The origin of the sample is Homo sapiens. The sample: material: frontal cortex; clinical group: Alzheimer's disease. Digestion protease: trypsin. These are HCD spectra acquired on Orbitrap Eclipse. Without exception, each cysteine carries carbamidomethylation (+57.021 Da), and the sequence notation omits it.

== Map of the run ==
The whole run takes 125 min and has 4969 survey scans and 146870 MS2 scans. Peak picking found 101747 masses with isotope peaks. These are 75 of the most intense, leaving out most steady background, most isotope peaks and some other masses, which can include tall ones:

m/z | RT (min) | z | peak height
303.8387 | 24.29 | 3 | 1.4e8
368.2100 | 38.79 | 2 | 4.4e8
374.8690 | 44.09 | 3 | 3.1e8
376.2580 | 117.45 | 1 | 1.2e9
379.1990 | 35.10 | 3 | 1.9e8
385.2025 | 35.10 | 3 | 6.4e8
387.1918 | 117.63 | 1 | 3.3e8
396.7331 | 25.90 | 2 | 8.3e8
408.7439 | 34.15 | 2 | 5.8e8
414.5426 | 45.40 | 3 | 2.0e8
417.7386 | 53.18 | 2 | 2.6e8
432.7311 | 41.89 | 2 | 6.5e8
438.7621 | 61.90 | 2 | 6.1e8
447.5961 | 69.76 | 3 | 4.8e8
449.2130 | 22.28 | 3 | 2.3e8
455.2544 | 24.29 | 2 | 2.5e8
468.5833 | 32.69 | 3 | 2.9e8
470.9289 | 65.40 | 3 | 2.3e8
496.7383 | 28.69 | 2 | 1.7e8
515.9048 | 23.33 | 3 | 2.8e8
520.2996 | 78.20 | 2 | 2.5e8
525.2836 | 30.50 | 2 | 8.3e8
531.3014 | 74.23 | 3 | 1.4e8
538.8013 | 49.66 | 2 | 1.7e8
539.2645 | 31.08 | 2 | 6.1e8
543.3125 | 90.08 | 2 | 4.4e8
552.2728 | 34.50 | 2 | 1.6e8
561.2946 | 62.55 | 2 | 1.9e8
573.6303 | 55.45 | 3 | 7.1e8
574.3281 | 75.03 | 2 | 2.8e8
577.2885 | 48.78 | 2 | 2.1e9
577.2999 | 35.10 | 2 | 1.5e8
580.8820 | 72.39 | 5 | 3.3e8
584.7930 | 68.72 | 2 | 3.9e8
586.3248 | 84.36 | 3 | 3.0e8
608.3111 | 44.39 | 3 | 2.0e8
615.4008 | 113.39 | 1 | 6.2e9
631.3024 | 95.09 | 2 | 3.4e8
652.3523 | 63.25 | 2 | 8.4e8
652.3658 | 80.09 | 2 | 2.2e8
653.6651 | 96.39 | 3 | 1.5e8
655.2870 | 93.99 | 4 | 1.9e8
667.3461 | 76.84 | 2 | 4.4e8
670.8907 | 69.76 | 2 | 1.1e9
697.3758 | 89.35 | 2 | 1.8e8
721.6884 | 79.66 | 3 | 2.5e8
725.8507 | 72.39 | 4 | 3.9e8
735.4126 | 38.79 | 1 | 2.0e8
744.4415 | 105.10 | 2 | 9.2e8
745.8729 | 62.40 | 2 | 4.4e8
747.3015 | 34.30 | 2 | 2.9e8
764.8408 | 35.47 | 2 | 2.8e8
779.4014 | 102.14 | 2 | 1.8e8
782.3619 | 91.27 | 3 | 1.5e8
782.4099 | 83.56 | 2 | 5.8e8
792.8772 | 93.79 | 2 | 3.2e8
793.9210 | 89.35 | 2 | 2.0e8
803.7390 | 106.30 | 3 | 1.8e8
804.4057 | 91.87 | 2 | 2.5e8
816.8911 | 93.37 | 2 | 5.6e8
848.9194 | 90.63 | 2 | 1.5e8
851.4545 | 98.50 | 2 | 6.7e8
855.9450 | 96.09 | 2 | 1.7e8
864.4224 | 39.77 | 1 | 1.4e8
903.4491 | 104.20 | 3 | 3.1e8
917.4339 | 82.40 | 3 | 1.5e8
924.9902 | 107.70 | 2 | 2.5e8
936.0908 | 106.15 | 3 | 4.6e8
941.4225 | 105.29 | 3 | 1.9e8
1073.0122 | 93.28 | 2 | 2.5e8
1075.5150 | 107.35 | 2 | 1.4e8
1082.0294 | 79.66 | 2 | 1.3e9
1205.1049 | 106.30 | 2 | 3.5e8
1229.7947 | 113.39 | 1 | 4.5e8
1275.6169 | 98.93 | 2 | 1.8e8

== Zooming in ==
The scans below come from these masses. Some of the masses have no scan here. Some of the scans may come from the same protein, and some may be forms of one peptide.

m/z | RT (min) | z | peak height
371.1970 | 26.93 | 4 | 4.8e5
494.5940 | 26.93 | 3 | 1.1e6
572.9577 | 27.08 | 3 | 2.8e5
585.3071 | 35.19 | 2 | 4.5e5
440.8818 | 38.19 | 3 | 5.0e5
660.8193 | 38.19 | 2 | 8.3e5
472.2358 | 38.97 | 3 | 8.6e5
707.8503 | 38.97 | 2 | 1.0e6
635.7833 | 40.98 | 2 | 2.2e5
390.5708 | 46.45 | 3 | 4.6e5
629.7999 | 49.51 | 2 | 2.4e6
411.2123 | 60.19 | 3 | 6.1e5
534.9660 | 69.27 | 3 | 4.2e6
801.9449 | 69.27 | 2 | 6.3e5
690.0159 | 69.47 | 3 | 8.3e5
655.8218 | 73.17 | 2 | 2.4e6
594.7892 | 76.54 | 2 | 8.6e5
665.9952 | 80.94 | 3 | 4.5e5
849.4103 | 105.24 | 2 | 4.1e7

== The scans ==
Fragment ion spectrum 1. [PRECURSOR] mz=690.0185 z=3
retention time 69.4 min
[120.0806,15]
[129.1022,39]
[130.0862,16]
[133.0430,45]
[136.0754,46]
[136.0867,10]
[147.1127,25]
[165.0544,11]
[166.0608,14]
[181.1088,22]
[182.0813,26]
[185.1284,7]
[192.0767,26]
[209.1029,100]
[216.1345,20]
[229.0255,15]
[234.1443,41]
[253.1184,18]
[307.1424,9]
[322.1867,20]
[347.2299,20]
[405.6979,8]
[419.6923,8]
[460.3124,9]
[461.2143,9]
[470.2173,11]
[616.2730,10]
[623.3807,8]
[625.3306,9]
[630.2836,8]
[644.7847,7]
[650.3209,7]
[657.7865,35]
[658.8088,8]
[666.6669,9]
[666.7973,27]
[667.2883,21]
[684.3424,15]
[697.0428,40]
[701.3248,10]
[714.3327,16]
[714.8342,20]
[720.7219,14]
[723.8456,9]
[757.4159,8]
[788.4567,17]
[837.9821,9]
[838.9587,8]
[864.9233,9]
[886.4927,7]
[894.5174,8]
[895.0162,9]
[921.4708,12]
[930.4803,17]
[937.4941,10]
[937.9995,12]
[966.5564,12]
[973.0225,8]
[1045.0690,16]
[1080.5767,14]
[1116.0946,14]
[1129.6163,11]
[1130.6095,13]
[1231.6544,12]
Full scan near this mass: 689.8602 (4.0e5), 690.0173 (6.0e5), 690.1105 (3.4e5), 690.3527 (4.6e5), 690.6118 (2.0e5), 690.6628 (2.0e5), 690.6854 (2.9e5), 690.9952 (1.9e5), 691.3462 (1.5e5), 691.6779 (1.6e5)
Identified fragments:
129.1022 y1-H2O
130.0862 y1-NH3
136.0754 immonium Y
147.1127 y1
181.1088 a2
209.1029 b2
216.1345 y2-H2O
234.1443 y2
322.1867 b3
347.2299 y3
419.6923 b7^2
460.3124 y4
461.2143 b8-H2O^2
470.2173 b8^2
616.2730 b10^2
623.3807 y5
657.7865 b11-H2O^2
666.7973 b11^2
684.3424 parent-NH3^3
701.3248 b6
714.3327 b12-H2O^2
714.8342 b12-H2O^2 13C
864.9233 y14-H2O^2
921.4708 y15-H2O^2
930.4803 y15^2
966.5564 y8
1129.6163 y9
Suggested sequence: AHLEYSHTYETLYILSK, probability 99%
Source protein: F-box only protein 41 (FBXO41, Q8TF61)

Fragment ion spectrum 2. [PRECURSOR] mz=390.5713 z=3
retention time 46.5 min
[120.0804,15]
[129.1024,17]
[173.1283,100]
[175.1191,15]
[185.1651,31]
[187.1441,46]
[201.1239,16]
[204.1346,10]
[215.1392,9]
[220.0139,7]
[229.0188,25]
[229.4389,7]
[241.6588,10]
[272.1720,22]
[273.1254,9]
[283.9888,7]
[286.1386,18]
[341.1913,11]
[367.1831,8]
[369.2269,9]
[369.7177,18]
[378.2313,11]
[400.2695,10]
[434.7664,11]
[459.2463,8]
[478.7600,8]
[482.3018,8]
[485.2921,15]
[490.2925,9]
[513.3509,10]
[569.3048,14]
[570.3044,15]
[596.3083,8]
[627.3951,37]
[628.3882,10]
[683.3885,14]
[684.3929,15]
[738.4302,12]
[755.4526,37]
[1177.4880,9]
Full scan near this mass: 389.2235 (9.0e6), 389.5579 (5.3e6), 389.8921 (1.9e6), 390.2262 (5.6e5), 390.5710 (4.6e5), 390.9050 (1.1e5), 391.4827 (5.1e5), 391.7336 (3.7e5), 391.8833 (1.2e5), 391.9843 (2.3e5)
Identified fragments:
173.1283 a2
175.1191 y1
187.1441 internal LT-CO
201.1239 b2
215.1392 internal LT
272.1720 y2
369.7177 y6-NH3^2
378.2313 y6^2
400.2695 y3
434.7664 y7^2
485.2921 y8^2
513.3509 y4
627.3951 y5
738.4302 y6-NH3
755.4526 y6
Suggested sequence: SLTLQNLKPR, probability 99%
Source protein: F-box only protein 41 (FBXO41, Q8TF61)

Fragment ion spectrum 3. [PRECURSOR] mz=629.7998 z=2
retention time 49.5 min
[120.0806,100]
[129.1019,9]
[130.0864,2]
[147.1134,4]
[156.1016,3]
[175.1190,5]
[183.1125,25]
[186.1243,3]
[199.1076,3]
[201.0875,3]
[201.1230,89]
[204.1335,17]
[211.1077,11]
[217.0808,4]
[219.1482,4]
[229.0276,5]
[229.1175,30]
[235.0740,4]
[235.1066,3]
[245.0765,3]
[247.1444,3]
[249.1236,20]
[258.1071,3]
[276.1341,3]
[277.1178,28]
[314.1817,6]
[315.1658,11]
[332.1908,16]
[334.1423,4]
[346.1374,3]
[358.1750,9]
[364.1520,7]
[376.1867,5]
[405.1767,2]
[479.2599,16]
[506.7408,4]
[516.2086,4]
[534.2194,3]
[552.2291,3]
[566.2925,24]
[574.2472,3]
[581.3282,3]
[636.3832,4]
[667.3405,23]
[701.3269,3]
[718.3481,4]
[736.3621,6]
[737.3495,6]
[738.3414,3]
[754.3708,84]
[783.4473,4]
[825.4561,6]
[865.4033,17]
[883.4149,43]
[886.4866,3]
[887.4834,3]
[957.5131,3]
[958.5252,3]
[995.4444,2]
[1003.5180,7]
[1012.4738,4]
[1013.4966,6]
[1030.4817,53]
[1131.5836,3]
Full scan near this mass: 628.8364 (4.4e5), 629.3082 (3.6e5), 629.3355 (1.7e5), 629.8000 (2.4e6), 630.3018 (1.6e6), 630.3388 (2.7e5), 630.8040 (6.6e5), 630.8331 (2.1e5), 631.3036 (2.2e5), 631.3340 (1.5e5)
Identified fragments:
120.0806 immonium F
129.1019 y1-H2O
130.0864 y1-NH3
147.1134 y1
186.1243 y2-H2O
201.1230 a2
204.1335 y2
211.1077 b2-H2O
217.0808 internal ES
219.1482 internal VF-CO
229.1175 b2
235.1066 internal SF
247.1444 internal VF
249.1236 internal FE-CO
276.1341 internal FQ
277.1178 internal FE
314.1817 y3-H2O
315.1658 y3-NH3
332.1908 y3
346.1374 internal FES-H2O
358.1750 b3-H2O
364.1520 internal FES
376.1867 b3
479.2599 y4
506.7408 y9-H2O^2
566.2925 y5
574.2472 b5-H2O
667.3405 y6
736.3621 y7-H2O
737.3495 y7-NH3
754.3708 y7
865.4033 y8-H2O
883.4149 y8
1012.4738 y9-H2O
1030.4817 y9
Suggested sequence: EVFESTSFQGK, probability 99%
Source protein: F-box only protein 41 (FBXO41, Q8TF61)

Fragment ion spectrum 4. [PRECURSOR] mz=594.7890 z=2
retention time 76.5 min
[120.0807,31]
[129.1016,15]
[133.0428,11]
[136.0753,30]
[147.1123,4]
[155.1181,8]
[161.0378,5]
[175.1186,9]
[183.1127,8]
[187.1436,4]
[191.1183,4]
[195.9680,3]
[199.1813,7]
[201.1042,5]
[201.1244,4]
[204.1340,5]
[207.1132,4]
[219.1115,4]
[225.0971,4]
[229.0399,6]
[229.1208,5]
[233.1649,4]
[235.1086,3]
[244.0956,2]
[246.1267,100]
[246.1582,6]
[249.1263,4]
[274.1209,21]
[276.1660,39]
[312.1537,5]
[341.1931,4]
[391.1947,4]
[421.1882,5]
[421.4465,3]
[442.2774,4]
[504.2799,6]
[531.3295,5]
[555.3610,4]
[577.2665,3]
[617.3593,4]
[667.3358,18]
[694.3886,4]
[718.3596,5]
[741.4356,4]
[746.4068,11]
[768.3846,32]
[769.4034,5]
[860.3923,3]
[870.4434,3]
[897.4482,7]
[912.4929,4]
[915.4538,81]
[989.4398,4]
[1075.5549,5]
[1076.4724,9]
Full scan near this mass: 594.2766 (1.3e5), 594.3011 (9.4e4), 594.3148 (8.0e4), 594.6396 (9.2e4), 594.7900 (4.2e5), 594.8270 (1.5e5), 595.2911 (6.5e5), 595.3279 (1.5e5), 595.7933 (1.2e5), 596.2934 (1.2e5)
Identified fragments:
120.0807 immonium F
133.0428 a1
136.0753 immonium Y
175.1186 y1
246.1267 a2
274.1209 b2
276.1660 y2
391.1947 y3
421.1882 b3
504.2799 y4
667.3358 y5
768.3846 y6
897.4482 y7-H2O
915.4538 y7
Suggested sequence: CIFTYLDTR, probability 99%
Source protein: F-box only protein 41 (FBXO41, Q8TF61)

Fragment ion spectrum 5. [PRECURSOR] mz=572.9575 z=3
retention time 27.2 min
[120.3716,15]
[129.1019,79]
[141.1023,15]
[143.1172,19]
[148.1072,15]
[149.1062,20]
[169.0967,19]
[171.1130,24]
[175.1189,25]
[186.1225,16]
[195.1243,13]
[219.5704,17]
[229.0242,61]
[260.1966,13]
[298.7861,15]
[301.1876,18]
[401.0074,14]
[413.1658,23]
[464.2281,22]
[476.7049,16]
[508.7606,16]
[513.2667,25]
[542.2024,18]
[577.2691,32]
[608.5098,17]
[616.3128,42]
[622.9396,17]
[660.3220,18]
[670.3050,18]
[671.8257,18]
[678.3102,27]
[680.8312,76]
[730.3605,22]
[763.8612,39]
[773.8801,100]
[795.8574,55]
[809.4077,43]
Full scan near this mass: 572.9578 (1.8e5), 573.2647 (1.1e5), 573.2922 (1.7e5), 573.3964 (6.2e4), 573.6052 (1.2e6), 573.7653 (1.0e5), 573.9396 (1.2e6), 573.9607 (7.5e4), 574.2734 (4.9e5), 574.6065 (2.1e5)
Identified fragments:
143.1172 a2
171.1130 b2
175.1189 y1
508.7606 y9^2
616.3128 y11^2
671.8257 y12-H2O^2
680.8312 y12^2
730.3605 y13^2
773.8801 y14^2
809.4077 y15^2
Suggested sequence: VASVESQGQEISGNRR, probability 90%
Source protein: Isoform 2 of Myomegalin (PDE4DIP, Q5VU43-2) (or a close relative)

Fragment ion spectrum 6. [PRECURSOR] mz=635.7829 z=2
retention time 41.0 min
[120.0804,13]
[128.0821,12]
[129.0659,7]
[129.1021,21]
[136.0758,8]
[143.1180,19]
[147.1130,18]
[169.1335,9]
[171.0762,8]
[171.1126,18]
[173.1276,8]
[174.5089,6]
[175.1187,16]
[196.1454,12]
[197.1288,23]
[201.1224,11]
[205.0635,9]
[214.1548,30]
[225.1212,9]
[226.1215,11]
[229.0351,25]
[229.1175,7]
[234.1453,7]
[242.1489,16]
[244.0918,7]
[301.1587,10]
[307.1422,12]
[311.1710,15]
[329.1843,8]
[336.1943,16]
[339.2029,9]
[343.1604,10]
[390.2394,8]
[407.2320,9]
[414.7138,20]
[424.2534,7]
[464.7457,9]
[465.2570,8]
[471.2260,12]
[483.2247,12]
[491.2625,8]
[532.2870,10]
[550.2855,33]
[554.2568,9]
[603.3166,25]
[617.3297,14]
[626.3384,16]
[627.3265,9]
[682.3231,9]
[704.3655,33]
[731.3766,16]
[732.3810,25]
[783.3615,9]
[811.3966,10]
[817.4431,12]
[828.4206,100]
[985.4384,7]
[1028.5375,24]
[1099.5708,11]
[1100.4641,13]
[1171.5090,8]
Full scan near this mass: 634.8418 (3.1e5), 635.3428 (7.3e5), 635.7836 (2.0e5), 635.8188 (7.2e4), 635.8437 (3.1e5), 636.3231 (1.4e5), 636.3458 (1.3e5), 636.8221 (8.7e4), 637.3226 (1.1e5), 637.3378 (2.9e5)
Identified fragments:
129.1021 y1-H2O
136.0758 immonium Y
143.1180 a2
147.1130 y1
171.1126 b2
307.1422 y2
491.2625 y4
783.3615 y6
985.4384 y8
1100.4641 y9
1171.5090 y10
Suggested sequence: VADSDYEAICK, probability 90%
Source protein: Isoform 2 of Myomegalin (PDE4DIP, Q5VU43-2) (or a close relative)

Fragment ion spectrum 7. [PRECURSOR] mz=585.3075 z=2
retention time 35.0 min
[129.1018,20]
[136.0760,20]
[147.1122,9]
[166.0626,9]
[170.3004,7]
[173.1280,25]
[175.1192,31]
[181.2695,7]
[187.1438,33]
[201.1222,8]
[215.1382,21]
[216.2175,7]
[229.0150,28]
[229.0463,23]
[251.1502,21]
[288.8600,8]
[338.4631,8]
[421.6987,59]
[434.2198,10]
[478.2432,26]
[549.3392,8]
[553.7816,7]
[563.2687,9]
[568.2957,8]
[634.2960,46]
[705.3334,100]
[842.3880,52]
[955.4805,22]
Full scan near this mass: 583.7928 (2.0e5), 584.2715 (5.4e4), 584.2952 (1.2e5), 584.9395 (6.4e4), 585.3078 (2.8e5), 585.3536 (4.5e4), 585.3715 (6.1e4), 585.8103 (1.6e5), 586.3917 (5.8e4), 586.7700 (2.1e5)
Identified fragments:
175.1192 y1
187.1438 a2
215.1382 b2
251.1502 internal LH
421.6987 y7^2
434.2198 y3
478.2432 y8^2
563.2687 y4
634.2960 y5
705.3334 y6
842.3880 y7
955.4805 y8
Suggested sequence: TLLHAAEVCR, probability 99%
Source protein: F-box only protein 41 (FBXO41, Q8TF61)

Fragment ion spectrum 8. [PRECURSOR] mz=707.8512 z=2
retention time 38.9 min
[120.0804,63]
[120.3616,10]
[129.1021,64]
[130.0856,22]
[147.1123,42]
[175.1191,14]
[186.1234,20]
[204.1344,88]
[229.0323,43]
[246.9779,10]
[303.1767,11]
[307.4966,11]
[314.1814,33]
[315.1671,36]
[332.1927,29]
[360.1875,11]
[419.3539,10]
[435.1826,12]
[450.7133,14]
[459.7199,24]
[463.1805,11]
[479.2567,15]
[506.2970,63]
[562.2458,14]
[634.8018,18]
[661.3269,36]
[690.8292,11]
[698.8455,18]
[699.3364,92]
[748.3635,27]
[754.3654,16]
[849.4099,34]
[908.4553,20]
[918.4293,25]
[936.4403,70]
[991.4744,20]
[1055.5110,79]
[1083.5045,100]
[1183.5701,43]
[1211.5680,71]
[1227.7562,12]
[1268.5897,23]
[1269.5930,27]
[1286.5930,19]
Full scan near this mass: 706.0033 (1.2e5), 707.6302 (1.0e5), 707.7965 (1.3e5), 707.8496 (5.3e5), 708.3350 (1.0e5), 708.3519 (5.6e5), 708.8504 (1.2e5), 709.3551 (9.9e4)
Compared with scan 3, this peptide measures about 156.10 Da heavier. Recurring here: that scan's y1, y2, y3, y4 and y7.
Identified fragments:
120.0804 immonium F
129.1021 y1-H2O
130.0856 y1-NH3
147.1123 y1
186.1234 y2-H2O
204.1344 y2
314.1814 y3-H2O
315.1671 y3-NH3
332.1927 y3
459.7199 b8-H2O^2
479.2567 y4
634.8018 b11^2
661.3269 b5
698.8455 parent-H2O^2
699.3364 parent-NH3^2
748.3635 b6
754.3654 y7
849.4099 b7
918.4293 b8-H2O
936.4403 b8
1055.5110 a9
1083.5045 b9
1183.5701 a10
1211.5680 b10
1268.5897 b11
1269.5930 b11 13C
Suggested sequence: REVFESTSFQGK, probability 99%
Source protein: F-box only protein 41 (FBXO41, Q8TF61)

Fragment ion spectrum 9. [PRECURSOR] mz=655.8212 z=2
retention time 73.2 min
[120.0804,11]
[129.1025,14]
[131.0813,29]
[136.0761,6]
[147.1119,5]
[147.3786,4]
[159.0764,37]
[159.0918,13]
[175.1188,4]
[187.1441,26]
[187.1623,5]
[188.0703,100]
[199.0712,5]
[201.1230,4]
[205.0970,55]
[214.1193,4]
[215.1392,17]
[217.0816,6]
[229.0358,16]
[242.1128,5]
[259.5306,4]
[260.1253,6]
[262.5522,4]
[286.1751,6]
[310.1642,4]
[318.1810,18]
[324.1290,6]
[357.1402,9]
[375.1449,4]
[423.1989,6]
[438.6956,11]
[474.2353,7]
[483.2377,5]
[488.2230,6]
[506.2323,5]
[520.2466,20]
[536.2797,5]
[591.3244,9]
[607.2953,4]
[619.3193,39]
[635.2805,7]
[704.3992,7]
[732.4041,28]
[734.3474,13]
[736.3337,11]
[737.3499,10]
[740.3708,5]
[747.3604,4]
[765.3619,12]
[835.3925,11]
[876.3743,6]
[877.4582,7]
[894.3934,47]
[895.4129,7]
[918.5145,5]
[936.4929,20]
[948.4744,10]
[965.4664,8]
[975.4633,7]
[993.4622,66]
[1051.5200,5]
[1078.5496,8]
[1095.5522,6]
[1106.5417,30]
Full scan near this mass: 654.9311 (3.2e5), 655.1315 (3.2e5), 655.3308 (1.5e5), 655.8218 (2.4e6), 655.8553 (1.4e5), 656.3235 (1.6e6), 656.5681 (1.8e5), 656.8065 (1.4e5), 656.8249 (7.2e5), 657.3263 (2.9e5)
Identified fragments:
131.0813 a2
159.0764 b2
159.0918 immonium W
199.0712 internal TD-H2O
205.0970 y1
217.0816 internal TD
242.1128 b3-H2O
260.1253 b3
318.1810 y2
324.1290 internal GHE
357.1402 b4-H2O
423.1989 internal VGHE
438.6956 b9-H2O^2
619.3193 internal PVGHEV
740.3708 y6
894.3934 b9
936.4929 y8
965.4664 a10
993.4622 b10
1051.5200 y9
1078.5496 a11
1106.5417 b11
Suggested sequence: SATDPVGHEVIW, probability 99%
Source protein: F-box only protein 41 (FBXO41, Q8TF61)

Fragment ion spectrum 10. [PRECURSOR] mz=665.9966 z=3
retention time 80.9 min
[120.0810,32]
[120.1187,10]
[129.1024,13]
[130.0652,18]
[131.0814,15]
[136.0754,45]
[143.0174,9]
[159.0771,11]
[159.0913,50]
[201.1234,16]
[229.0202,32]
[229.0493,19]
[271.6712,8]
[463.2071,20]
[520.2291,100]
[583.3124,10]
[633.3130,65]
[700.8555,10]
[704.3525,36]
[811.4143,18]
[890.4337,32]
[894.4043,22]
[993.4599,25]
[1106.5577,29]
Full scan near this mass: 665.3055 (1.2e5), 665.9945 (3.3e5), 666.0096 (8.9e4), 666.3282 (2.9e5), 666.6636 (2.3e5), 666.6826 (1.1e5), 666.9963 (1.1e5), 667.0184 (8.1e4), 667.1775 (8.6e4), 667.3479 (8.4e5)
Against scan 9, the neutral mass is about 685.34 Da heavier. Recurring here: that scan's b2, b9, b10 and b11. Shifted by that mass: scan 9's y1 to 890.4337 (y8 here).
Identified fragments:
131.0814 a2
159.0771 b2
159.0913 immonium W
463.2071 y4
520.2291 y5
633.3130 y6
704.3525 y7
811.4143 y15^2
890.4337 y8
894.4043 b9
993.4599 b10
1106.5577 b11
Suggested sequence: SATDPVGHEVIWALGAGCR, probability 99%
Source protein: F-box only protein 41 (FBXO41, Q8TF61)

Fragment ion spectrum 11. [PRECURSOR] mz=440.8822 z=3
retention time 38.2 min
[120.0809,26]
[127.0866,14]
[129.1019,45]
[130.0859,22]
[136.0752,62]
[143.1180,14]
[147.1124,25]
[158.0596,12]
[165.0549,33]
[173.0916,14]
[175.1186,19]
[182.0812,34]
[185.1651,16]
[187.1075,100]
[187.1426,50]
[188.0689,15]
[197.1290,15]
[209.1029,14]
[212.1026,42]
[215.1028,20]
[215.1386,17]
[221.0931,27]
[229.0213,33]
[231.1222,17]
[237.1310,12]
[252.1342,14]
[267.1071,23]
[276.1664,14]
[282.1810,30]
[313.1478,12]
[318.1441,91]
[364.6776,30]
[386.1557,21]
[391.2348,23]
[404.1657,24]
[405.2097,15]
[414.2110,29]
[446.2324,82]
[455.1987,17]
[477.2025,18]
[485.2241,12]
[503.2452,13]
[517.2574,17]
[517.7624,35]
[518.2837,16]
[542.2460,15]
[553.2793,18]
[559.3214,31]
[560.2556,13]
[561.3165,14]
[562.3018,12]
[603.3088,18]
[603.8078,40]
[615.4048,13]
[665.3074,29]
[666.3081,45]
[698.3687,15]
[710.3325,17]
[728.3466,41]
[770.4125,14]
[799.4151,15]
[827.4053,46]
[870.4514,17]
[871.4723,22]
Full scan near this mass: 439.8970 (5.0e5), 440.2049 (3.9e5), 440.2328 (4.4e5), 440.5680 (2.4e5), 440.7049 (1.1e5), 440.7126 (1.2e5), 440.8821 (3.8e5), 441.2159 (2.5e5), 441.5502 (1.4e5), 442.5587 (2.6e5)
Identified fragments:
136.0752 immonium Y
182.0812 y1
267.1071 b2
313.1478 internal PNT
364.6776 b7^2
386.1557 b3-H2O
404.1657 b3
405.2097 b8-H2O^2
414.2110 b8^2
477.2025 y4-NH3
485.2241 b4-H2O
542.2460 b5-H2O
560.2556 b5
710.3325 b7-H2O
728.3466 b7
799.4151 a8
827.4053 b8
Suggested sequence: EHHVGPAVPNTY, probability 99%
Source protein: F-box only protein 41 (FBXO41, Q8TF61)

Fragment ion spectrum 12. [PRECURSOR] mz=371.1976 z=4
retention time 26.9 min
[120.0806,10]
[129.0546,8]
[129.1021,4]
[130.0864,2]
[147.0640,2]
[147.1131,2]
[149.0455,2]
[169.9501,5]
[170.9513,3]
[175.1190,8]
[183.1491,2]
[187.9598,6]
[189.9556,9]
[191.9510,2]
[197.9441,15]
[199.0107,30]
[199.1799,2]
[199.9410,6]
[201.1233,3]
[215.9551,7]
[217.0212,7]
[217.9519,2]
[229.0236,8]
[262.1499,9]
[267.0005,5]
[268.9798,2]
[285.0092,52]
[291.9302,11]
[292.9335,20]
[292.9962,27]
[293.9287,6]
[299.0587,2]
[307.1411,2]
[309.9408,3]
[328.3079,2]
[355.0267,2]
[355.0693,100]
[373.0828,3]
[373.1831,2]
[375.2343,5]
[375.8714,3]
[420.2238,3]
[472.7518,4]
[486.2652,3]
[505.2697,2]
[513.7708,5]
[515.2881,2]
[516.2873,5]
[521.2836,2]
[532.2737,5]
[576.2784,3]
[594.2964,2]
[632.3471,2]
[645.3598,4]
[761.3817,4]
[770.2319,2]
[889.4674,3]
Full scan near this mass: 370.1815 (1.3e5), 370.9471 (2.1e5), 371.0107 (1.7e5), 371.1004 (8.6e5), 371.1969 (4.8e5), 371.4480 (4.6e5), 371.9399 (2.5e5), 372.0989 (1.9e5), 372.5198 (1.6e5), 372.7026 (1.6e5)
Identified fragments:
175.1190 y1
262.1499 y2
375.2343 y3
375.8714 y9^3
486.2652 y4-H2O
513.7708 y8^2
576.2784 b5-NH3
632.3471 y5
761.3817 y6
889.4674 y7
Suggested sequence: QDLVHKEQELSR, probability 90%
Source protein: F-box only protein 41 (FBXO41, Q8TF61)

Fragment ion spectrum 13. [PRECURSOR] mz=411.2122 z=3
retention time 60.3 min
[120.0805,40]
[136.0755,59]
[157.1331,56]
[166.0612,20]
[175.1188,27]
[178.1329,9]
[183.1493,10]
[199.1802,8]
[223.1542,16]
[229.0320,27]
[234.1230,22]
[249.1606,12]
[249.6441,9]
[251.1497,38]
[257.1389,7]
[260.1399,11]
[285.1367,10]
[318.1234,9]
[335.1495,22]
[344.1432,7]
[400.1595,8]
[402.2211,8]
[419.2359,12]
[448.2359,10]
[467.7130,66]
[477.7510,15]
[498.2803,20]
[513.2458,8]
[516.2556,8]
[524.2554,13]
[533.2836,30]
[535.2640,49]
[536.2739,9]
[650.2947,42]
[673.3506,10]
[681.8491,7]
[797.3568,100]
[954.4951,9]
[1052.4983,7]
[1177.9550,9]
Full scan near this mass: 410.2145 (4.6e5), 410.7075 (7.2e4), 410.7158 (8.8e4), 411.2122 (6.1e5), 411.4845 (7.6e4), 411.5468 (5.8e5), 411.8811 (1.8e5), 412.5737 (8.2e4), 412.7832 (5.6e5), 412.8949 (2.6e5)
Identified fragments:
120.0805 immonium F
157.1331 a2
175.1188 y1
223.1542 internal LH-CO
251.1497 internal LH
257.1389 internal HF-CO
285.1367 internal HF
318.1234 y2-NH3
335.1495 y2
400.1595 internal HFN[+0.9840]
448.2359 y3
467.7130 y7^2
513.2458 internal LHFN[+0.9840]
524.2554 y8^2
535.2640 y4
650.2947 y5
797.3568 y6
Suggested sequence: ALLHFN[+0.9840]SICR, probability 99%
Source protein: F-box only protein 41 (FBXO41, Q8TF61)

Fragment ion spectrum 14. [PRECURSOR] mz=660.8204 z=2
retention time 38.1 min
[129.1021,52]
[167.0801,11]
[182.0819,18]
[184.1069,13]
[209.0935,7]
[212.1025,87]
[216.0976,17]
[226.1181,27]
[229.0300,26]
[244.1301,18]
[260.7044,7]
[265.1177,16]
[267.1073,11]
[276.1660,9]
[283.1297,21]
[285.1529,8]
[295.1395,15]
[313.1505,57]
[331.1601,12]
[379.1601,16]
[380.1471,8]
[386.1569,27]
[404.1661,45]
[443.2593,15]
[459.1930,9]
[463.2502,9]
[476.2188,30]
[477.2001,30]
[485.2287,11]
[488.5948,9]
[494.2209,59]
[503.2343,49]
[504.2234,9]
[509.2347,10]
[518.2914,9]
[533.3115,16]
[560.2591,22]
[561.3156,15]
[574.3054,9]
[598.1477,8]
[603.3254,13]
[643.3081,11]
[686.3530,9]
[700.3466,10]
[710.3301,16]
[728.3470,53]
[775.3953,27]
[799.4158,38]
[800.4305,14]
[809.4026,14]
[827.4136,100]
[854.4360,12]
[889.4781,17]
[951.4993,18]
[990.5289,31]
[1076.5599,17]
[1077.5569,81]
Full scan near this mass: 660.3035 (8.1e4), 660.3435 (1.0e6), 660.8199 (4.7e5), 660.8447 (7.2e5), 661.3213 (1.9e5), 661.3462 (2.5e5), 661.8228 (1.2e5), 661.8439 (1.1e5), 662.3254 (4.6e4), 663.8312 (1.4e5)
Same neutral mass as scan 11, at another charge and at about the same time. The peaks in common include scan 11's b2, b3, b5, b7, b8 and y1.
Identified fragments:
182.0819 y1
184.1069 internal PN-CO
212.1025 internal PN
216.0976 internal NT
226.1181 internal GPA
265.1177 y2-H2O
267.1073 b2
283.1297 y2
295.1395 internal PNT-H2O
313.1505 internal PNT
379.1601 y3-H2O
380.1471 y3-NH3
386.1569 b3-H2O
404.1661 b3
476.2188 y4-H2O
477.2001 y4-NH3
485.2287 b4-H2O
494.2209 y4
503.2343 b4
560.2591 b5
700.3466 a7
710.3301 b7-H2O
728.3470 b7
799.4158 a8
809.4026 b8-H2O
827.4136 b8
Suggested sequence: EHHVGPAVPNTY, probability 99%
Source protein: F-box only protein 41 (FBXO41, Q8TF61)

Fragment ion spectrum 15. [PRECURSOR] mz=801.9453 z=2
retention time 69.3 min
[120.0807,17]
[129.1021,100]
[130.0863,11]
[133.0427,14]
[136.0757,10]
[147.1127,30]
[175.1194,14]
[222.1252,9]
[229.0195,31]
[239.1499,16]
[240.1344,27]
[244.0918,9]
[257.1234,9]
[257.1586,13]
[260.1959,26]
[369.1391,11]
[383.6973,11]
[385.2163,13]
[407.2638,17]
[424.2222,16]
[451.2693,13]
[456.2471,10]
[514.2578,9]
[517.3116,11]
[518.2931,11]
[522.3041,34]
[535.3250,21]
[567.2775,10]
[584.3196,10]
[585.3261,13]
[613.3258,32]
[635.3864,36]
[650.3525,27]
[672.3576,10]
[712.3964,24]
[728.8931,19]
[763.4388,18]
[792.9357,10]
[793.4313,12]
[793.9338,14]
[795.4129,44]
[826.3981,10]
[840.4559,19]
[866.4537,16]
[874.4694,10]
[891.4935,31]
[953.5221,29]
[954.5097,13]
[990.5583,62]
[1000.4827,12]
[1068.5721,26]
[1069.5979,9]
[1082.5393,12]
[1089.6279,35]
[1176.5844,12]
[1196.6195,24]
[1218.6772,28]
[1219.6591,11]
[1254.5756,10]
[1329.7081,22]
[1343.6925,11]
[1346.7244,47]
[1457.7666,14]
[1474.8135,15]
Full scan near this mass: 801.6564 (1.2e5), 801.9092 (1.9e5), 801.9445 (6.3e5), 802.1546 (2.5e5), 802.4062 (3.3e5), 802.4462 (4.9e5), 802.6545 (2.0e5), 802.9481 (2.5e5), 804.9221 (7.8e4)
Identified fragments:
120.0807 immonium F
129.1021 y1-H2O
130.0863 y1-NH3
147.1127 y1
239.1499 b2-H2O
240.1344 b2-NH3
244.0918 internal DQ
257.1234 internal QQ
257.1586 b2
260.1959 y2
385.2163 b3
407.2638 y3
456.2471 internal QEVV
514.2578 b4
517.3116 y4-H2O
518.2931 y4-NH3
535.3250 y4
613.3258 b5
650.3525 y5
672.3576 b11^2
712.3964 b6
728.8931 b12^2
763.4388 y6
792.9357 parent-H2O^2
793.4313 parent-NH3^2
793.9338 parent-NH3^2 13C
840.4559 b7
874.4694 y7-NH3
891.4935 y7
990.5583 y8
1068.5721 b9
1089.6279 y9
1196.6195 b10
1218.6772 y10
1329.7081 y11-NH3
1343.6925 b11
1346.7244 y11
1457.7666 y12-NH3
1474.8135 y12
Suggested sequence: KQQEVVQIDQFLK, probability 99%
Source protein: F-box only protein 41 (FBXO41, Q8TF61)
Another precursor seems to contribute: NSKPVHTTILNPHIHLM[+15.9949]GDESACIAYIR, 4+, precursor 801.65. Ions: y1 175.1194, y4 522.3041, y5 635.3864, y6 795.4129, y7 866.4537, y11 1254.5756

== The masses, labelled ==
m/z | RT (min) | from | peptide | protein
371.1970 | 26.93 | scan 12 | QDLVHKEQELSR | FBXO41
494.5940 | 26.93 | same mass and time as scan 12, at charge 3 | QDLVHKEQELSR | FBXO41
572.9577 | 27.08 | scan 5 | VASVESQGQEISGNRR | PDE4DIP (or a close relative)
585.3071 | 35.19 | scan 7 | TLLHAAEVCR | FBXO41
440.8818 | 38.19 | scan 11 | EHHVGPAVPNTY | FBXO41
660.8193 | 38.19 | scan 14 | EHHVGPAVPNTY | FBXO41
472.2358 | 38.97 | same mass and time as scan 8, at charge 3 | REVFESTSFQGK | FBXO41
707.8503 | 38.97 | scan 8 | REVFESTSFQGK | FBXO41
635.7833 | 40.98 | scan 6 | VADSDYEAICK | PDE4DIP (or a close relative)
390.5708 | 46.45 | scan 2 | SLTLQNLKPR | FBXO41
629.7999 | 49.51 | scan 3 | EVFESTSFQGK | FBXO41
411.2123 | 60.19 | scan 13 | ALLHFN[+0.9840]SICR | FBXO41
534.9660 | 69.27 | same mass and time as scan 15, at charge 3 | KQQEVVQIDQFLK | FBXO41
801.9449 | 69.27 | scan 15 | KQQEVVQIDQFLK | FBXO41
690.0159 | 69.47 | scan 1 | AHLEYSHTYETLYILSK | FBXO41
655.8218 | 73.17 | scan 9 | SATDPVGHEVIW | FBXO41
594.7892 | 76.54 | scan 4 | CIFTYLDTR | FBXO41
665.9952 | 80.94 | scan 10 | SATDPVGHEVIWALGAGCR | FBXO41
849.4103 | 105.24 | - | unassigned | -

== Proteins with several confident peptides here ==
- Scans 1, 2, 3, 4, 7, 8, 9, 10, 11, 12, 13, 14 and 15: 12 peptides of F-box only protein 41 (FBXO41, Q8TF61). These scans cover residues 27-43, 81-92, 288-312, 379-390, 559-577, 616-625, 693-711 and 811-820 of its 875 residues.
- Scans 5 and 6: 2 peptides of Isoform 2 of Myomegalin (PDE4DIP, Q5VU43-2). These scans cover residues 175-185 and 1004-1019 of its 1132 residues. Each could also come from a close relative.